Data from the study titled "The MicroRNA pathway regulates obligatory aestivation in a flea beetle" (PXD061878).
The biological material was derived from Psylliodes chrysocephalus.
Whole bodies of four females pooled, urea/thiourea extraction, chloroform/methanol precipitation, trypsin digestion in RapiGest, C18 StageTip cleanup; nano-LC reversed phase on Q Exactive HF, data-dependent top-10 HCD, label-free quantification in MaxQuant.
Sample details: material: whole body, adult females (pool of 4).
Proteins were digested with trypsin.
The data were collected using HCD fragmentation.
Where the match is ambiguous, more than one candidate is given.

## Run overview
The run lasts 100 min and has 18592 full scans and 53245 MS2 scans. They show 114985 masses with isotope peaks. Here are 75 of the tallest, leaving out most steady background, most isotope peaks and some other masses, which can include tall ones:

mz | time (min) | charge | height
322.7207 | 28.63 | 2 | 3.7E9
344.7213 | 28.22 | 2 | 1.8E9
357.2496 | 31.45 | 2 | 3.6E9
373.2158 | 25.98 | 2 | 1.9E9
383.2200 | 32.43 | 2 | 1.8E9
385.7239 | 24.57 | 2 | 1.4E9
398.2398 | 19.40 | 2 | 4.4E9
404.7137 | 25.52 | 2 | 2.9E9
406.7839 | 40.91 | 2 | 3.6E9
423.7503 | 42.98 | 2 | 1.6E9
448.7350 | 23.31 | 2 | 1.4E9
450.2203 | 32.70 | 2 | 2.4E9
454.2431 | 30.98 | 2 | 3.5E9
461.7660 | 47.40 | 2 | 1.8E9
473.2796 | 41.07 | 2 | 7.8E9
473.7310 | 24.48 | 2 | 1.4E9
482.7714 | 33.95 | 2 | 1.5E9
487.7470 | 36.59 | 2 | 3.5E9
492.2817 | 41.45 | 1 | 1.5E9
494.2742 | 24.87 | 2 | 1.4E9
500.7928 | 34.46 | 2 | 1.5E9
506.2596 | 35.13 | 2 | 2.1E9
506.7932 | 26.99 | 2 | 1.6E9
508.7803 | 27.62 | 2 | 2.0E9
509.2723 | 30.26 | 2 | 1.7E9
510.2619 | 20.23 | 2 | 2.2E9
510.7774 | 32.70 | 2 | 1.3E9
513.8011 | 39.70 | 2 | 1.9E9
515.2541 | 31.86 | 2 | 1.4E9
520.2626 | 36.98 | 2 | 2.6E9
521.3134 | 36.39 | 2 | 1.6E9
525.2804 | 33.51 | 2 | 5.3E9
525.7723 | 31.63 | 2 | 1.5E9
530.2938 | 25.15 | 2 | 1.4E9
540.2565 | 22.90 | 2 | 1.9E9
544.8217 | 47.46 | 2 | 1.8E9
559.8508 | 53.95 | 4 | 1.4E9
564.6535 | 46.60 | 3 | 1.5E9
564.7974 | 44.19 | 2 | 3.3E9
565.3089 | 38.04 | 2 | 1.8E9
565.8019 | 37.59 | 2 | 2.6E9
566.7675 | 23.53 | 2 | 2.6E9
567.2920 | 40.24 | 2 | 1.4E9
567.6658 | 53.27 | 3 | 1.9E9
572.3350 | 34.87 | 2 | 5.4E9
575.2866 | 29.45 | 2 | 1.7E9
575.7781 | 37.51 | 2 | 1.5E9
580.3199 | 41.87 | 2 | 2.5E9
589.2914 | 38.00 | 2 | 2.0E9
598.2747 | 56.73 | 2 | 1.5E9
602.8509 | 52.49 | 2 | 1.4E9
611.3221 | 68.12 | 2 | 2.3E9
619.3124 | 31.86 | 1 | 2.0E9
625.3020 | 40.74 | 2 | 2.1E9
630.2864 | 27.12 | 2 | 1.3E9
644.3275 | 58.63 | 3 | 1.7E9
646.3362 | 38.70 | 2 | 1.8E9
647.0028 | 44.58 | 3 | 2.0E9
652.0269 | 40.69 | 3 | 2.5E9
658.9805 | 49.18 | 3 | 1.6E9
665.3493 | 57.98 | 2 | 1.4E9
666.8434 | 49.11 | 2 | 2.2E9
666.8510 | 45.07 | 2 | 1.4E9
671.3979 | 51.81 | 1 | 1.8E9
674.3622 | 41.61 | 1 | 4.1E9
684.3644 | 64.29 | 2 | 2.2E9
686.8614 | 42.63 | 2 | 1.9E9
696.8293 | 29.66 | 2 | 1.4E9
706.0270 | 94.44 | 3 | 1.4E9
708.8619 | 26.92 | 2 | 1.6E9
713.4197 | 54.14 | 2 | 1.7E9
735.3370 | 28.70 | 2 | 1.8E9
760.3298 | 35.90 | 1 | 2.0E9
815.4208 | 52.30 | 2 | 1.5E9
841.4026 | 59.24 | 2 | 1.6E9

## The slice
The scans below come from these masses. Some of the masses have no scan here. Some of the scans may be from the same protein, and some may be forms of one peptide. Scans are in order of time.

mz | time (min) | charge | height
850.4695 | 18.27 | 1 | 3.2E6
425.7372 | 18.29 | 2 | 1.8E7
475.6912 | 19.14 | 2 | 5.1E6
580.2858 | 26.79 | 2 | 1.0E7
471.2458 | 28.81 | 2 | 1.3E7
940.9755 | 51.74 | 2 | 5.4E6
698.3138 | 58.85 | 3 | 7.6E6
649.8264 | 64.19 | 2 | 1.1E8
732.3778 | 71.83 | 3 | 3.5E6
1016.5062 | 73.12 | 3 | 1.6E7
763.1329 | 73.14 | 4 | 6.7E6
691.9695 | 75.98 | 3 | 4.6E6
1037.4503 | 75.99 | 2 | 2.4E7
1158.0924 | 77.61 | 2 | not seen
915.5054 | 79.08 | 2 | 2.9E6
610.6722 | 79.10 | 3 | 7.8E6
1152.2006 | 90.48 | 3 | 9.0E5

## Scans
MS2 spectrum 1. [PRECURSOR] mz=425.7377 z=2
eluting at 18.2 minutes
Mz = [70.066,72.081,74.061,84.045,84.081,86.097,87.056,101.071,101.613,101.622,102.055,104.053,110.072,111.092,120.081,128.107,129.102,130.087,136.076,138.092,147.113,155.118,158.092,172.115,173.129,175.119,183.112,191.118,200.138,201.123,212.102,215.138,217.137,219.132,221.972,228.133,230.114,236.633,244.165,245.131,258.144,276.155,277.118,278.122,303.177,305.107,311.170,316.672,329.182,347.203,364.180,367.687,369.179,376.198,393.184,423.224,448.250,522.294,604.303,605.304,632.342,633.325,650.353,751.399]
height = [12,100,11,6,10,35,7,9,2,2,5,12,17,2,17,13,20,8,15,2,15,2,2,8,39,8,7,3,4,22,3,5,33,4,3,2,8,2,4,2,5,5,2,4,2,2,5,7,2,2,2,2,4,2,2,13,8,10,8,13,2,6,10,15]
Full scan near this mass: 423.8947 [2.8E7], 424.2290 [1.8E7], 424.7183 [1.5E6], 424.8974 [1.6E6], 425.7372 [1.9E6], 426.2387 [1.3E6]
Proposed sequence: VTQVFEK
Confidence in the match: 0.99
Source protein: Lysosomal Pro-X carboxypeptidase (PSYICH_LOCUS4992, A0A9P0CNG3)
Marked peaks:
72.081: imm. V
74.061: imm. T
84.045: imm. E-H2O
84.081: imm. K-NH3
101.071: imm. Q
102.055: imm. E
120.081: imm. F
129.102: y1-H2O
130.087: y1-NH3
147.113: y1
173.129: a2
183.112: b2-H2O
200.138: int(QV-CO)
201.123: b2
212.102: int(TQ-H2O)
228.133: int(QV)
230.114: int(TQ)
258.144: y2-H2O
276.155: y2
277.118: int(FE)
311.170: b3-H2O
316.672: y5-H2O++
329.182: b3
367.687: y6-NH3++
423.224: y3
522.294: y4
632.342: y5-H2O
633.325: y5-NH3
650.353: y5
751.399: y6

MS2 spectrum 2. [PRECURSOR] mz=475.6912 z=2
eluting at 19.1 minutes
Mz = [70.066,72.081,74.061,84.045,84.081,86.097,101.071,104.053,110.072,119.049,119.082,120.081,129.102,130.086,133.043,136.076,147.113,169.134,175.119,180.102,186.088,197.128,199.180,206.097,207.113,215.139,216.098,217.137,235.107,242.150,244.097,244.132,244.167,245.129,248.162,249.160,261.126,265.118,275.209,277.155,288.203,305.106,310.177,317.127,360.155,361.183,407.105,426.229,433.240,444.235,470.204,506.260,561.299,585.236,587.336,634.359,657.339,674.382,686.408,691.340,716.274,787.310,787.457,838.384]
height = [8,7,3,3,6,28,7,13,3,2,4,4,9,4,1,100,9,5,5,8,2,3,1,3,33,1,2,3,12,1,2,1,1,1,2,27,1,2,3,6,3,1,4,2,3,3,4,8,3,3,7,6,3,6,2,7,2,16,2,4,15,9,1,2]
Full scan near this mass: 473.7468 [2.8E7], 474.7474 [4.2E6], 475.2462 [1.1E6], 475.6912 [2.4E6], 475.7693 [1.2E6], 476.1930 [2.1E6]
Proposed sequence: YAMDC(+57.02)YK
Confidence in the match: 0.99
Source protein: Lysosomal Pro-X carboxypeptidase (PSYICH_LOCUS4992, A0A9P0CNG3)
Marked peaks:
84.081: imm. K-NH3
104.053: imm. M
129.102: y1-H2O
130.086: y1-NH3
133.043: imm. C(cam)
136.076: imm. Y
147.113: y1
207.113: a2
235.107: b2
310.177: y2
407.105: int(MDC(+57.02))
470.204: y3
585.236: y4
716.274: y5
787.310: y6

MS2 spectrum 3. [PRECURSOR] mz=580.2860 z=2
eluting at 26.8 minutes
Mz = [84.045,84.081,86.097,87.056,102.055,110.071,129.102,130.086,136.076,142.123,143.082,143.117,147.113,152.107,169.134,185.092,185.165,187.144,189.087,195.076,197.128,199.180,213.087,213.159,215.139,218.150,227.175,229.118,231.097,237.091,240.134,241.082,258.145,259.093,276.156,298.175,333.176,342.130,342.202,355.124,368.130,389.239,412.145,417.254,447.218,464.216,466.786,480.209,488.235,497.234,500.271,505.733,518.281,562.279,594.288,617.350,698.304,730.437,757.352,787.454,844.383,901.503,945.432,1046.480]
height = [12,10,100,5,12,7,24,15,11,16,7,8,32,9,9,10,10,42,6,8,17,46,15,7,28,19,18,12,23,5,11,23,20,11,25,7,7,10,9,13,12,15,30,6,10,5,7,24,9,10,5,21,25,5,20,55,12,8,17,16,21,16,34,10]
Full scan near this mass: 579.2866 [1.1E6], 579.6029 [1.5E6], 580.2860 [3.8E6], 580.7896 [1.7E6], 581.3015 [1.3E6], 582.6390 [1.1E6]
Proposed sequence: LTTSYFNDAK
Confidence in the match: 0.99
Source protein: Lysosomal Pro-X carboxypeptidase (PSYICH_LOCUS4992, A0A9P0CNG3)
Marked peaks:
84.081: imm. K-NH3
86.097: imm. L/I
87.056: imm. N
129.102: y1-H2O
130.086: y1-NH3
136.076: imm. Y
147.113: y1
187.144: a2
197.128: b2-H2O
215.139: b2
218.150: y2
298.175: b3-H2O
333.176: y3
447.218: y4
464.216: y8-H2O++
594.288: y5
757.352: y6
844.383: y7
945.432: y8
1046.480: y9

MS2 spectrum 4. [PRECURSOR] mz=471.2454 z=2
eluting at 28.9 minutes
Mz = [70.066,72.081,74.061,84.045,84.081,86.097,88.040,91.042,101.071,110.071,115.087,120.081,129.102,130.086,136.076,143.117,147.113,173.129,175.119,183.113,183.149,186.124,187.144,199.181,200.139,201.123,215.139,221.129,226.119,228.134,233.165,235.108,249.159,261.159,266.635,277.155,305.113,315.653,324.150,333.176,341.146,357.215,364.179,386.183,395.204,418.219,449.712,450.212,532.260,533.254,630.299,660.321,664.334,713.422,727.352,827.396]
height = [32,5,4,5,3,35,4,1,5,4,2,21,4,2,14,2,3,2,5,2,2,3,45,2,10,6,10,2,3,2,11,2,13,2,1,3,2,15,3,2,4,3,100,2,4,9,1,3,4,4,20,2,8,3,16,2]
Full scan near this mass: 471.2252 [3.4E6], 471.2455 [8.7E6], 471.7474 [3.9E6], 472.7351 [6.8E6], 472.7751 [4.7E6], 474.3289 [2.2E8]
Proposed sequence: TLPPDWGR
Confidence in the match: 0.98
Source protein: Lysosomal Pro-X carboxypeptidase (PSYICH_LOCUS4992, A0A9P0CNG3)
Marked peaks:
70.066: imm. P
74.061: a1
86.097: imm. L/I
88.040: imm. D
175.119: y1
187.144: a2
215.139: b2
315.653: y5++
364.179: y6++
418.219: y3
630.299: y5
727.352: y6

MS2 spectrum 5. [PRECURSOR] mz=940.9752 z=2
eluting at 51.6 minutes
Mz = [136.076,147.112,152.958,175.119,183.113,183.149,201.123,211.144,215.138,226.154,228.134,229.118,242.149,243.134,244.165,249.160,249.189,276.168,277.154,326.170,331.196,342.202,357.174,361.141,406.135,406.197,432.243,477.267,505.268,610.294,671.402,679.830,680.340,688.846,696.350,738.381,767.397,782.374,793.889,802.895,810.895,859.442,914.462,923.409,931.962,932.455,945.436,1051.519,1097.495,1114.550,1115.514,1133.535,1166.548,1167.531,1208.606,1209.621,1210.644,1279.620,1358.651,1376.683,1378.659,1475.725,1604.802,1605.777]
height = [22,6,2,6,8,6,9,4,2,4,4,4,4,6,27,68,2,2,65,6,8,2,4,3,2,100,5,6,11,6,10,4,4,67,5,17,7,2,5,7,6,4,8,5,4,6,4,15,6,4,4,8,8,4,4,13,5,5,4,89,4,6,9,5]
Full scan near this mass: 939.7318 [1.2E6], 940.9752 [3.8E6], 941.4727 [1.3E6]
Proposed sequence: YIEVPLDHFATYTSPK
Confidence in the match: 0.99
Source protein: Lysosomal Pro-X carboxypeptidase (PSYICH_LOCUS4992, A0A9P0CNG3)
Marked peaks:
136.076: imm. Y
147.112: y1
183.149: int(PL-CO)
201.123: int(EV-CO)
211.144: int(PL)
215.138: int(IE-CO)
226.154: y2-H2O
229.118: int(EV)
243.134: int(IE)
244.165: y2
249.160: a2
277.154: b2
326.170: int(EVP)
331.196: y3
342.202: int(IEV)
406.197: b3
432.243: y4
477.267: a4
505.268: b4
610.294: int(PLDHF)
679.830: y12-H2O++
680.340: y12-NH3++
688.846: y12++
696.350: y6
738.381: y13++
767.397: y7
793.889: y14-H2O++
802.895: y14++
859.442: y15++
914.462: y8
931.962: prec-H2O++
932.455: prec-NH3++
1051.519: y9
1114.550: b9
1166.548: y10
1279.620: y11
1358.651: y12-H2O
1376.683: y12
1475.725: y13
1604.802: y14

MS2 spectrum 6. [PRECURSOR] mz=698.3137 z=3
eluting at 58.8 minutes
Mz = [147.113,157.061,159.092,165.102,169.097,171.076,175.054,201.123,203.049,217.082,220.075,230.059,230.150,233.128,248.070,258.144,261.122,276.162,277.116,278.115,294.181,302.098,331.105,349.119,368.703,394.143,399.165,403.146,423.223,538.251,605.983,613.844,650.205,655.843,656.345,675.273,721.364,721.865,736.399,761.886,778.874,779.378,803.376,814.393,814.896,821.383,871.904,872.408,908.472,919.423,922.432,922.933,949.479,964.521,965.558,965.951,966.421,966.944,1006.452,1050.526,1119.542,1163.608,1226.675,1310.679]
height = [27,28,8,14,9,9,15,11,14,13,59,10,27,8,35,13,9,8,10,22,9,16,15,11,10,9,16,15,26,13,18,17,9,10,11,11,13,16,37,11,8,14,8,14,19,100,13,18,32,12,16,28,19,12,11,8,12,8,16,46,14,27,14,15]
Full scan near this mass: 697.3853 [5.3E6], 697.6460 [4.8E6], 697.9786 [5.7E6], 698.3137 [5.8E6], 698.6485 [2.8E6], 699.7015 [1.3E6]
Proposed sequence: C(+57.02)STDADMFITKPWDFEK as its M+2 isotope
Confidence in the match: 0.99
Source protein: Lysosomal Pro-X carboxypeptidase (PSYICH_LOCUS4992, A0A9P0CNG3)
Marked peaks:
147.113: y1
159.092: imm. W
217.082: int(TD)
220.075: a2
230.059: b2-H2O
230.150: int(TK)
248.070: b2
258.144: y2-H2O
302.098: int(DAD)
331.105: b3-H2O
349.119: b3
394.143: int(DMF)
399.165: int(PWD)
403.146: int(TDAD)
423.223: y3
538.251: y4
650.205: b6
655.843: y10++
656.345: y10++ iso1
675.273: int(PWDFE)
721.364: y11++
721.865: y11++ iso1
778.874: y12++
779.378: y12++ iso1
803.376: y6-H2O
814.393: y13++
814.896: y13++ iso1
821.383: y6
871.904: y14++
872.408: y14++ iso1
922.432: y15++
922.933: y15++ iso1
949.479: y7
965.951: y16++
1050.526: y8
1163.608: y9
1310.679: y10

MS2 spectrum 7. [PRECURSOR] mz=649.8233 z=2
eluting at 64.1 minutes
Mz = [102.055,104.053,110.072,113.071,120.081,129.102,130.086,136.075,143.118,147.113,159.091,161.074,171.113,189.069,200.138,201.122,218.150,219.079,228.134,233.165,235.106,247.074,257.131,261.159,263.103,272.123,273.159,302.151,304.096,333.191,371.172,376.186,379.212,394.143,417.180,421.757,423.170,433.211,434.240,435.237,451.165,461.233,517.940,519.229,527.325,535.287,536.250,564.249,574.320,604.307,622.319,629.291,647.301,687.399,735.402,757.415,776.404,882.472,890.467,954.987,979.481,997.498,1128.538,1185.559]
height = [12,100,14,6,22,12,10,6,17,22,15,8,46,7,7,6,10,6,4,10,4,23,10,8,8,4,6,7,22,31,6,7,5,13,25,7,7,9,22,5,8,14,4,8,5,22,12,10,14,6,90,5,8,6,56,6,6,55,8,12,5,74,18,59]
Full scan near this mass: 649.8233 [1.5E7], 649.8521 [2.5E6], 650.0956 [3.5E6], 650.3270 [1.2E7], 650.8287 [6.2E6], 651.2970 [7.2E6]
Proposed sequence: LGMDFISTTWK
Confidence in the match: 0.99
Source protein: Lysosomal Pro-X carboxypeptidase (PSYICH_LOCUS4992, A0A9P0CNG3)
Marked peaks:
104.053: imm. M
120.081: imm. F
129.102: y1-H2O
130.086: y1-NH3
143.118: a2
147.113: y1
159.091: imm. W
161.074: int(GM-CO)
171.113: b2
189.069: int(GM)
201.122: int(IS)
219.079: int(MD-CO)
233.165: int(FI-CO)
235.106: int(DF-CO)
247.074: int(MD)
261.159: int(FI)
263.103: int(DF)
302.151: b3
304.096: int(GMD)
333.191: y2
376.186: int(DFI)
394.143: int(MDF)
417.180: b4
434.240: y3
451.165: int(GMDF)
535.287: y4
536.250: a5
564.249: b5
604.307: y5-H2O
622.319: y5
735.402: y6
882.472: y7
979.481: y8-H2O
997.498: y8
1128.538: y9
1185.559: y10

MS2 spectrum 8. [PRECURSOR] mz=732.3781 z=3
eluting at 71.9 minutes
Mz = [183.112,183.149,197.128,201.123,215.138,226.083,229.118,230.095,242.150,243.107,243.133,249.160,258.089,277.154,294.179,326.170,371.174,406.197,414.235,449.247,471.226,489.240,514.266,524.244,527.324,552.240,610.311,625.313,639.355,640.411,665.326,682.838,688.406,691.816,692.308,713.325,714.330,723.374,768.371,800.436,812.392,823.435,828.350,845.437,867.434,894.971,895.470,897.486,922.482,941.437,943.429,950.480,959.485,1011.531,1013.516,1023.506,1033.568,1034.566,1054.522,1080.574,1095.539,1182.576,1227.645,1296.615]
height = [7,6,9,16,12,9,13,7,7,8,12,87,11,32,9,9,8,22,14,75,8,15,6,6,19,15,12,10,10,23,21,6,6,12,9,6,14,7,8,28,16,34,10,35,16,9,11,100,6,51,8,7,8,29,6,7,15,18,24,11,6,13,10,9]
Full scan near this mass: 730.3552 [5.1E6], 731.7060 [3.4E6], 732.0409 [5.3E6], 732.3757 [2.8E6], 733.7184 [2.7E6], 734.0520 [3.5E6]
Proposed sequence: YIEVPLDHFSAVPSPTFFK as its M+1 isotope
Confidence in the match: 0.90
Source protein: a variant or close relative of Lysosomal Pro-X carboxypeptidase (PSYICH_LOCUS4992, A0A9P0CNG3)
Marked peaks:
249.160: a2
277.154: b2
294.179: y2
326.170: int(EVP)
406.197: b3
639.355: y5
823.435: y7
845.437: y15++
894.971: y16++
895.470: y16++ iso1
950.480: y17-H2O++
959.485: y17++
1080.574: y10
1227.645: y11

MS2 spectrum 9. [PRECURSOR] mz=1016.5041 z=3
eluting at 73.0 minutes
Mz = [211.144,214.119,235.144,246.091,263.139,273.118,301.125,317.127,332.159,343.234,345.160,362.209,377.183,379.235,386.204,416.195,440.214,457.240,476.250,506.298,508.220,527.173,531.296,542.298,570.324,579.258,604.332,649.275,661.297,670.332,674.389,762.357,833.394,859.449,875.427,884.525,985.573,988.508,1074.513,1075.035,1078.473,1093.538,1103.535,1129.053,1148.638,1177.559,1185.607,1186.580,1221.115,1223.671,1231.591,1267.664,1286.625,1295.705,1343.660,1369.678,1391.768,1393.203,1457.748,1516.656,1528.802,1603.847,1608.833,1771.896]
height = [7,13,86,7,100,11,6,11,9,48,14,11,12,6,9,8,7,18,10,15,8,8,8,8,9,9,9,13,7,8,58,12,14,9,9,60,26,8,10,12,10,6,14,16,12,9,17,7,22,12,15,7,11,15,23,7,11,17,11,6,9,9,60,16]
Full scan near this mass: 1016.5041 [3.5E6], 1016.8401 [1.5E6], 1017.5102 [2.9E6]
Proposed sequence: VYVNMALANYHYPTDFYTPLPAYPVK
Confidence in the match: 0.99
Source protein: Lysosomal Pro-X carboxypeptidase (PSYICH_LOCUS4992, A0A9P0CNG3)
Marked peaks:
211.144: int(PL)
214.119: int(VN)
235.144: a2
246.091: int(NM)
263.139: b2
317.127: int(NMA)
332.159: int(PAY)
343.234: y3
345.160: int(VNM)
362.209: b3
377.183: int(YVN)
379.235: int(PLPA)
416.195: int(VNMA)
476.250: b4
506.298: y4
508.220: int(YVNM)
542.298: int(PLPAY)
661.297: b6-NH3
674.389: y6
884.525: y8
985.573: y9
1093.538: y18++
1129.053: y19++
1148.638: y10
1221.115: y21++
1286.625: y22++
1295.705: y11
1343.660: y23++
1393.203: y24++
1608.833: y14
1771.896: y15

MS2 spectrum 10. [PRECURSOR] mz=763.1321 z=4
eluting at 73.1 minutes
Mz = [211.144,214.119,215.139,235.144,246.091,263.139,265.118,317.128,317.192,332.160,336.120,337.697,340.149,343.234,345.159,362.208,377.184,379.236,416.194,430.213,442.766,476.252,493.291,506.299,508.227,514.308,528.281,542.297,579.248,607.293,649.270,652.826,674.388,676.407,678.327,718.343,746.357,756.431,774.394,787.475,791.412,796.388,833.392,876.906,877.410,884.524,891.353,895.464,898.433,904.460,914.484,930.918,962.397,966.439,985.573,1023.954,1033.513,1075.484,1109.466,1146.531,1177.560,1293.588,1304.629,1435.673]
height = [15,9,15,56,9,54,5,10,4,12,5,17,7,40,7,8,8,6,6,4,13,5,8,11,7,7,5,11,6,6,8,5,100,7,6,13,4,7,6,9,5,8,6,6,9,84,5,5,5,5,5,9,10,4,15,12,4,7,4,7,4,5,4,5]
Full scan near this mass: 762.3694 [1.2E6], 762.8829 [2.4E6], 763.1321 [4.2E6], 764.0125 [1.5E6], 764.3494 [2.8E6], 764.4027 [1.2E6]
Proposed sequence: VYVNMALANYHYPTDFYTPLPAYPVK as its M+2 isotope
Confidence in the match: 0.98
Source protein: Lysosomal Pro-X carboxypeptidase (PSYICH_LOCUS4992, A0A9P0CNG3)
Marked peaks:
211.144: int(PL)
214.119: int(VN)
235.144: a2
246.091: int(NM)
263.139: b2
265.118: int(YT)
317.128: int(NMA)
332.160: int(PAY)
337.697: y6++
343.234: y3
345.159: int(VNM)
362.208: b3
377.184: int(YVN)
379.236: int(PLPA)
416.194: int(VNMA)
430.213: int(NMAL)
442.766: y8++
476.252: b4
493.291: y9++
506.299: y4
528.281: int(PAYPV)
542.297: int(PLPAY)
607.293: b5
674.388: y6
678.327: b6
774.394: b7-NH3
787.475: y7
791.412: b7
876.906: b15++
877.410: b15++ iso1
884.524: y8
985.573: y9

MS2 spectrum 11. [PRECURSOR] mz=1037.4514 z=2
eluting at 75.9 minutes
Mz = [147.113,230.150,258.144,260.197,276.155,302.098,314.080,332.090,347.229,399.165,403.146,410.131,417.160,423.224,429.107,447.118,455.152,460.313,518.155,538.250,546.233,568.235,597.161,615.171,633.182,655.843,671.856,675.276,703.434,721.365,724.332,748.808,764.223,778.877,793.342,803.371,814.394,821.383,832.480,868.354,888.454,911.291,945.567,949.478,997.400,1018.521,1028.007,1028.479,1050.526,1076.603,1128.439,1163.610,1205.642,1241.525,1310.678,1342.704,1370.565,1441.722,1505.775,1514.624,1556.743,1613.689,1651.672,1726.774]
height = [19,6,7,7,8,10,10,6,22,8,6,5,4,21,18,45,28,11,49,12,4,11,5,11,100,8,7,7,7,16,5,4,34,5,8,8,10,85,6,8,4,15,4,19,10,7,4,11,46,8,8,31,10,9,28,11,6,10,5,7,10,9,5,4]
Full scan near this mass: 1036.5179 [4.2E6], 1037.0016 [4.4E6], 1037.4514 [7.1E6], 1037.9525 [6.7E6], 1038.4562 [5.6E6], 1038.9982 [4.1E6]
Proposed sequence: C(+39.99)STDADMFITKPWDFEK
Confidence in the match: 0.70
Source protein: Lysosomal Pro-X carboxypeptidase (PSYICH_LOCUS4992, A0A9P0CNG3), if the peptide is right
Marked peaks:
147.113: y1
230.150: int(TK)
258.144: y2-H2O
276.155: y2
302.098: int(DAD)
314.080: b3-H2O
332.090: b3
399.165: int(PWD)
403.146: int(TDAD)
423.224: y3
429.107: b4-H2O
447.118: b4
518.155: b5
538.250: y4
546.233: int(PWDF)
615.171: b6-H2O
633.182: b6
655.843: y10++
675.276: int(PWDFE)
721.365: y11++
724.332: y5
764.223: b7
778.877: y12++
803.371: y6-H2O
814.394: y13++
821.383: y6
911.291: b8
949.478: y7
1050.526: y8
1163.610: y9
1310.678: y10
1441.722: y11
1556.743: y12
1651.672: b14

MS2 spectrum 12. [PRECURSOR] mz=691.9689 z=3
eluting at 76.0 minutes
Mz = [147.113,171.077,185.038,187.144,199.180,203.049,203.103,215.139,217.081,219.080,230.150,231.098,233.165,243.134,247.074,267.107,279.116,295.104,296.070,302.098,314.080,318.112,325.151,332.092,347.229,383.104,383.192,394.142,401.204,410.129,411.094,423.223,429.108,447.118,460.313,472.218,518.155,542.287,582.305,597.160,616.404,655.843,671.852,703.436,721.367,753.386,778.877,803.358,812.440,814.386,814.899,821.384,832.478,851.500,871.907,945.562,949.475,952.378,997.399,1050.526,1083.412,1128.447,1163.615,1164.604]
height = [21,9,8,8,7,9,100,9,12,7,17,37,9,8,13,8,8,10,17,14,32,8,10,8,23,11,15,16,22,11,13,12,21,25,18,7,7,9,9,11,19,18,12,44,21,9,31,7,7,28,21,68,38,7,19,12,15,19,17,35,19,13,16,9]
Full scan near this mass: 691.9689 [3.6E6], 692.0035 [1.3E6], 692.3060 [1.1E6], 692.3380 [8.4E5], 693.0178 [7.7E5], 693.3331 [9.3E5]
Proposed sequence: C(+39.99)STDADMFITKPWDFEK
Confidence in the match: 0.70
Source protein: Lysosomal Pro-X carboxypeptidase (PSYICH_LOCUS4992, A0A9P0CNG3), if the peptide is right
Marked peaks:
147.113: y1
203.049: a2
302.098: int(DAD)
314.080: b3-H2O
318.112: int(ADM)
332.092: b3
394.142: int(DMF)
423.223: y3
429.108: b4-H2O
447.118: b4
518.155: b5
582.305: y9++
655.843: y10++
721.367: y11++
778.877: y12++
821.384: y6
871.907: y14++
949.475: y7
1050.526: y8
1163.615: y9

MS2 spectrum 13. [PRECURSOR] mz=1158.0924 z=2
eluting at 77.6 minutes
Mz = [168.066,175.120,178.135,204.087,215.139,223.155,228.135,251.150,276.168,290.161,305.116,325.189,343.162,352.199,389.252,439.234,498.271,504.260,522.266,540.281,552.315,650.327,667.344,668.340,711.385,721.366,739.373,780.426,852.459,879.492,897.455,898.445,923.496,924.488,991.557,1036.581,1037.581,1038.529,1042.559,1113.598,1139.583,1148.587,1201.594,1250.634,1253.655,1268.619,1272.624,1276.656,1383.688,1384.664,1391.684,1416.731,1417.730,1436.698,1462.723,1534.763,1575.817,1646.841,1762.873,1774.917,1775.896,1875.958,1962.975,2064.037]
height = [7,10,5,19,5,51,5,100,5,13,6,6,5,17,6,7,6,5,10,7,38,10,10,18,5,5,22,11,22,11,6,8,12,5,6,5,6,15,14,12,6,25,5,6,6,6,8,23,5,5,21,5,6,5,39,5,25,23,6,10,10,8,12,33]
Proposed sequence: HLTSTQALADYAYVIDYLTR as its M+1 isotope
Confidence in the match: 0.99
Source protein: Lysosomal Pro-X carboxypeptidase (PSYICH_LOCUS4992, A0A9P0CNG3)
Marked peaks:
175.120: y1
215.139: int(LT)
223.155: a2
251.150: b2
276.168: y2
352.199: b3
389.252: y3
439.234: b4
522.266: b5-H2O
540.281: b5
552.315: y4
650.327: b6-H2O
667.344: y5
668.340: b6
711.385: a7
721.366: b7-H2O
739.373: b7
780.426: y6
852.459: b8
879.492: y7
923.496: b9
1038.529: b10
1042.559: y8
1113.598: y9
1148.587: prec-H2O++
1201.594: b11
1272.624: b12
1276.656: y10
1391.684: y11
1462.723: y12
1534.763: b14
1575.817: y13
1646.841: y14
1762.873: b16
1774.917: y15
1875.958: y16
1962.975: y17
2064.037: y18

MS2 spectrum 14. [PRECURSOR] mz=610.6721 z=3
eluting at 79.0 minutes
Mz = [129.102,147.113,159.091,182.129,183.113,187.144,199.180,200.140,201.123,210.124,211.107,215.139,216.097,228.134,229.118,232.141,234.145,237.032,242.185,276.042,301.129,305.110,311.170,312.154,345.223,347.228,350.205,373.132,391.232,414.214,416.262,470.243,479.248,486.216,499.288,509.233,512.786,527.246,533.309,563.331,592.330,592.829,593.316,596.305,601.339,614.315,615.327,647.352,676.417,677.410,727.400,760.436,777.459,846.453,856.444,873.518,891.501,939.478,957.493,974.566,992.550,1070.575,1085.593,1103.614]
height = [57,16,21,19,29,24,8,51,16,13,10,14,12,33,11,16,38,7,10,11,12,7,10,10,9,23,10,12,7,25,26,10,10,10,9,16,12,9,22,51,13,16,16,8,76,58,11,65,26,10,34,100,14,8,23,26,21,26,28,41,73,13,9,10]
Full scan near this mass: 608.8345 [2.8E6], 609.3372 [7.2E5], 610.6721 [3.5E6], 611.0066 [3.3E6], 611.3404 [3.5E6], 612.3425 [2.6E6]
Proposed sequence: LKGAEDIETLLNWLSK
Confidence in the match: 0.99
Source protein: Lysosomal Pro-X carboxypeptidase (PSYICH_LOCUS4992, A0A9P0CNG3)
Marked peaks:
129.102: y1-H2O
147.113: y1
159.091: imm. W
183.113: int(LS-H2O)
187.144: int(TL-CO)
200.140: int(LN-CO)
201.123: int(LS)
215.139: int(TL)
228.134: int(LN)
229.118: int(DI)
234.145: y2
242.185: b2
301.129: int(NW)
347.228: y3
414.214: int(LNW)
470.243: b9-H2O++
479.248: b9++
499.288: b5
533.309: y4
592.330: b11++
592.829: b11++ iso1
596.305: b6-H2O
614.315: b6
647.352: y5
727.400: b7
760.436: y6
856.444: b8
873.518: y7
939.478: b9-H2O
957.493: b9
974.566: y8
1070.575: b10
1085.593: y9-H2O
1103.614: y9

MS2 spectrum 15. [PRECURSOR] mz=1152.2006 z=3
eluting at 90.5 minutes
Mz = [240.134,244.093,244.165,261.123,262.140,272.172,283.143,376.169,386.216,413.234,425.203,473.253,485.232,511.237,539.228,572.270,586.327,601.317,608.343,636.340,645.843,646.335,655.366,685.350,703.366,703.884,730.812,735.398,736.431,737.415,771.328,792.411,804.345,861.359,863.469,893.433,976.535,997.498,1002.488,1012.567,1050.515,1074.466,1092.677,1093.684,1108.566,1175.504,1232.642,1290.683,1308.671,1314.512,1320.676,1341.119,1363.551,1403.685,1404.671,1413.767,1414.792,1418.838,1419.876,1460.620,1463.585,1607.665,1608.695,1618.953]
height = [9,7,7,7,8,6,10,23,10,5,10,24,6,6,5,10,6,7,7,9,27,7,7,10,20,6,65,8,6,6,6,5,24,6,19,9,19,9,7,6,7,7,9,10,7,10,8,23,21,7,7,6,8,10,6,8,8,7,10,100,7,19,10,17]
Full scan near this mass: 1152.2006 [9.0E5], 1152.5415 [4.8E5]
Proposed sequence: YPYLVVGAISSSAPMFYFPGMTNC(+57.02)DLFYDK as its M+1 isotope
Confidence in the match: 0.99
Source protein: Lysosomal Pro-X carboxypeptidase (PSYICH_LOCUS4992, A0A9P0CNG3)
Marked peaks:
261.123: b2
262.140: y2
376.169: int(PMF)
425.203: y3
539.228: int(PMFY)
572.270: y4
608.343: a5
636.340: b5
685.350: y5
730.812: y12++
735.398: b6
804.345: y13++
863.469: b8
976.535: b9
1074.466: y8
1175.504: y9
1290.683: b13-H2O
1308.671: b13
1363.551: y11
1460.620: y12
1607.665: y13

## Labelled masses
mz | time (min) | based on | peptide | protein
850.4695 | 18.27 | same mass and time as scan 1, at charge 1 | VTQVFEK | Lysosomal Pro-X carboxypeptidase (A0A9P0CNG3)
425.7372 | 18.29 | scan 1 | VTQVFEK | Lysosomal Pro-X carboxypeptidase (A0A9P0CNG3)
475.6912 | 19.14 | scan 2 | YAMDC(+57.02)YK | Lysosomal Pro-X carboxypeptidase (A0A9P0CNG3)
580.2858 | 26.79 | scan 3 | LTTSYFNDAK | Lysosomal Pro-X carboxypeptidase (A0A9P0CNG3)
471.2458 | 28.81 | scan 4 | TLPPDWGR | Lysosomal Pro-X carboxypeptidase (A0A9P0CNG3)
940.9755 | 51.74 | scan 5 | YIEVPLDHFATYTSPK | Lysosomal Pro-X carboxypeptidase (A0A9P0CNG3)
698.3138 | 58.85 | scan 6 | C(+57.02)STDADMFITKPWDFEK as its M+2 isotope | Lysosomal Pro-X carboxypeptidase (A0A9P0CNG3)
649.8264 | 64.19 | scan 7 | LGMDFISTTWK | Lysosomal Pro-X carboxypeptidase (A0A9P0CNG3)
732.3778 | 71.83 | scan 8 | YIEVPLDHFSAVPSPTFFK as its M+1 isotope | a variant or close relative of Lysosomal Pro-X carboxypeptidase (A0A9P0CNG3)
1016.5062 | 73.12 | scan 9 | VYVNMALANYHYPTDFYTPLPAYPVK | Lysosomal Pro-X carboxypeptidase (A0A9P0CNG3)
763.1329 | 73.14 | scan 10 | VYVNMALANYHYPTDFYTPLPAYPVK as its M+2 isotope | Lysosomal Pro-X carboxypeptidase (A0A9P0CNG3)
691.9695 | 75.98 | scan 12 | C(+39.99)STDADMFITKPWDFEK (uncertain) | Lysosomal Pro-X carboxypeptidase (A0A9P0CNG3), if the peptide is right
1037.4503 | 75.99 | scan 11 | C(+39.99)STDADMFITKPWDFEK (uncertain) | Lysosomal Pro-X carboxypeptidase (A0A9P0CNG3), if the peptide is right
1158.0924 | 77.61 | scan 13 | HLTSTQALADYAYVIDYLTR as its M+1 isotope | Lysosomal Pro-X carboxypeptidase (A0A9P0CNG3)
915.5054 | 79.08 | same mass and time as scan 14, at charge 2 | LKGAEDIETLLNWLSK | Lysosomal Pro-X carboxypeptidase (A0A9P0CNG3)
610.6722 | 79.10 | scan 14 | LKGAEDIETLLNWLSK | Lysosomal Pro-X carboxypeptidase (A0A9P0CNG3)
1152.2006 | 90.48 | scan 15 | YPYLVVGAISSSAPMFYFPGMTNC(+57.02)DLFYDK as its M+1 isotope | Lysosomal Pro-X carboxypeptidase (A0A9P0CNG3)

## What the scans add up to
- Scans 1, 2, 3, 4, 5, 6, 7, 8, 9, 10, 13, 14 and 15: 12 peptides of Lysosomal Pro-X carboxypeptidase (PSYICH_LOCUS4992, A0A9P0CNG3) or of its close relatives. Scans 11 and 12 may belong here too.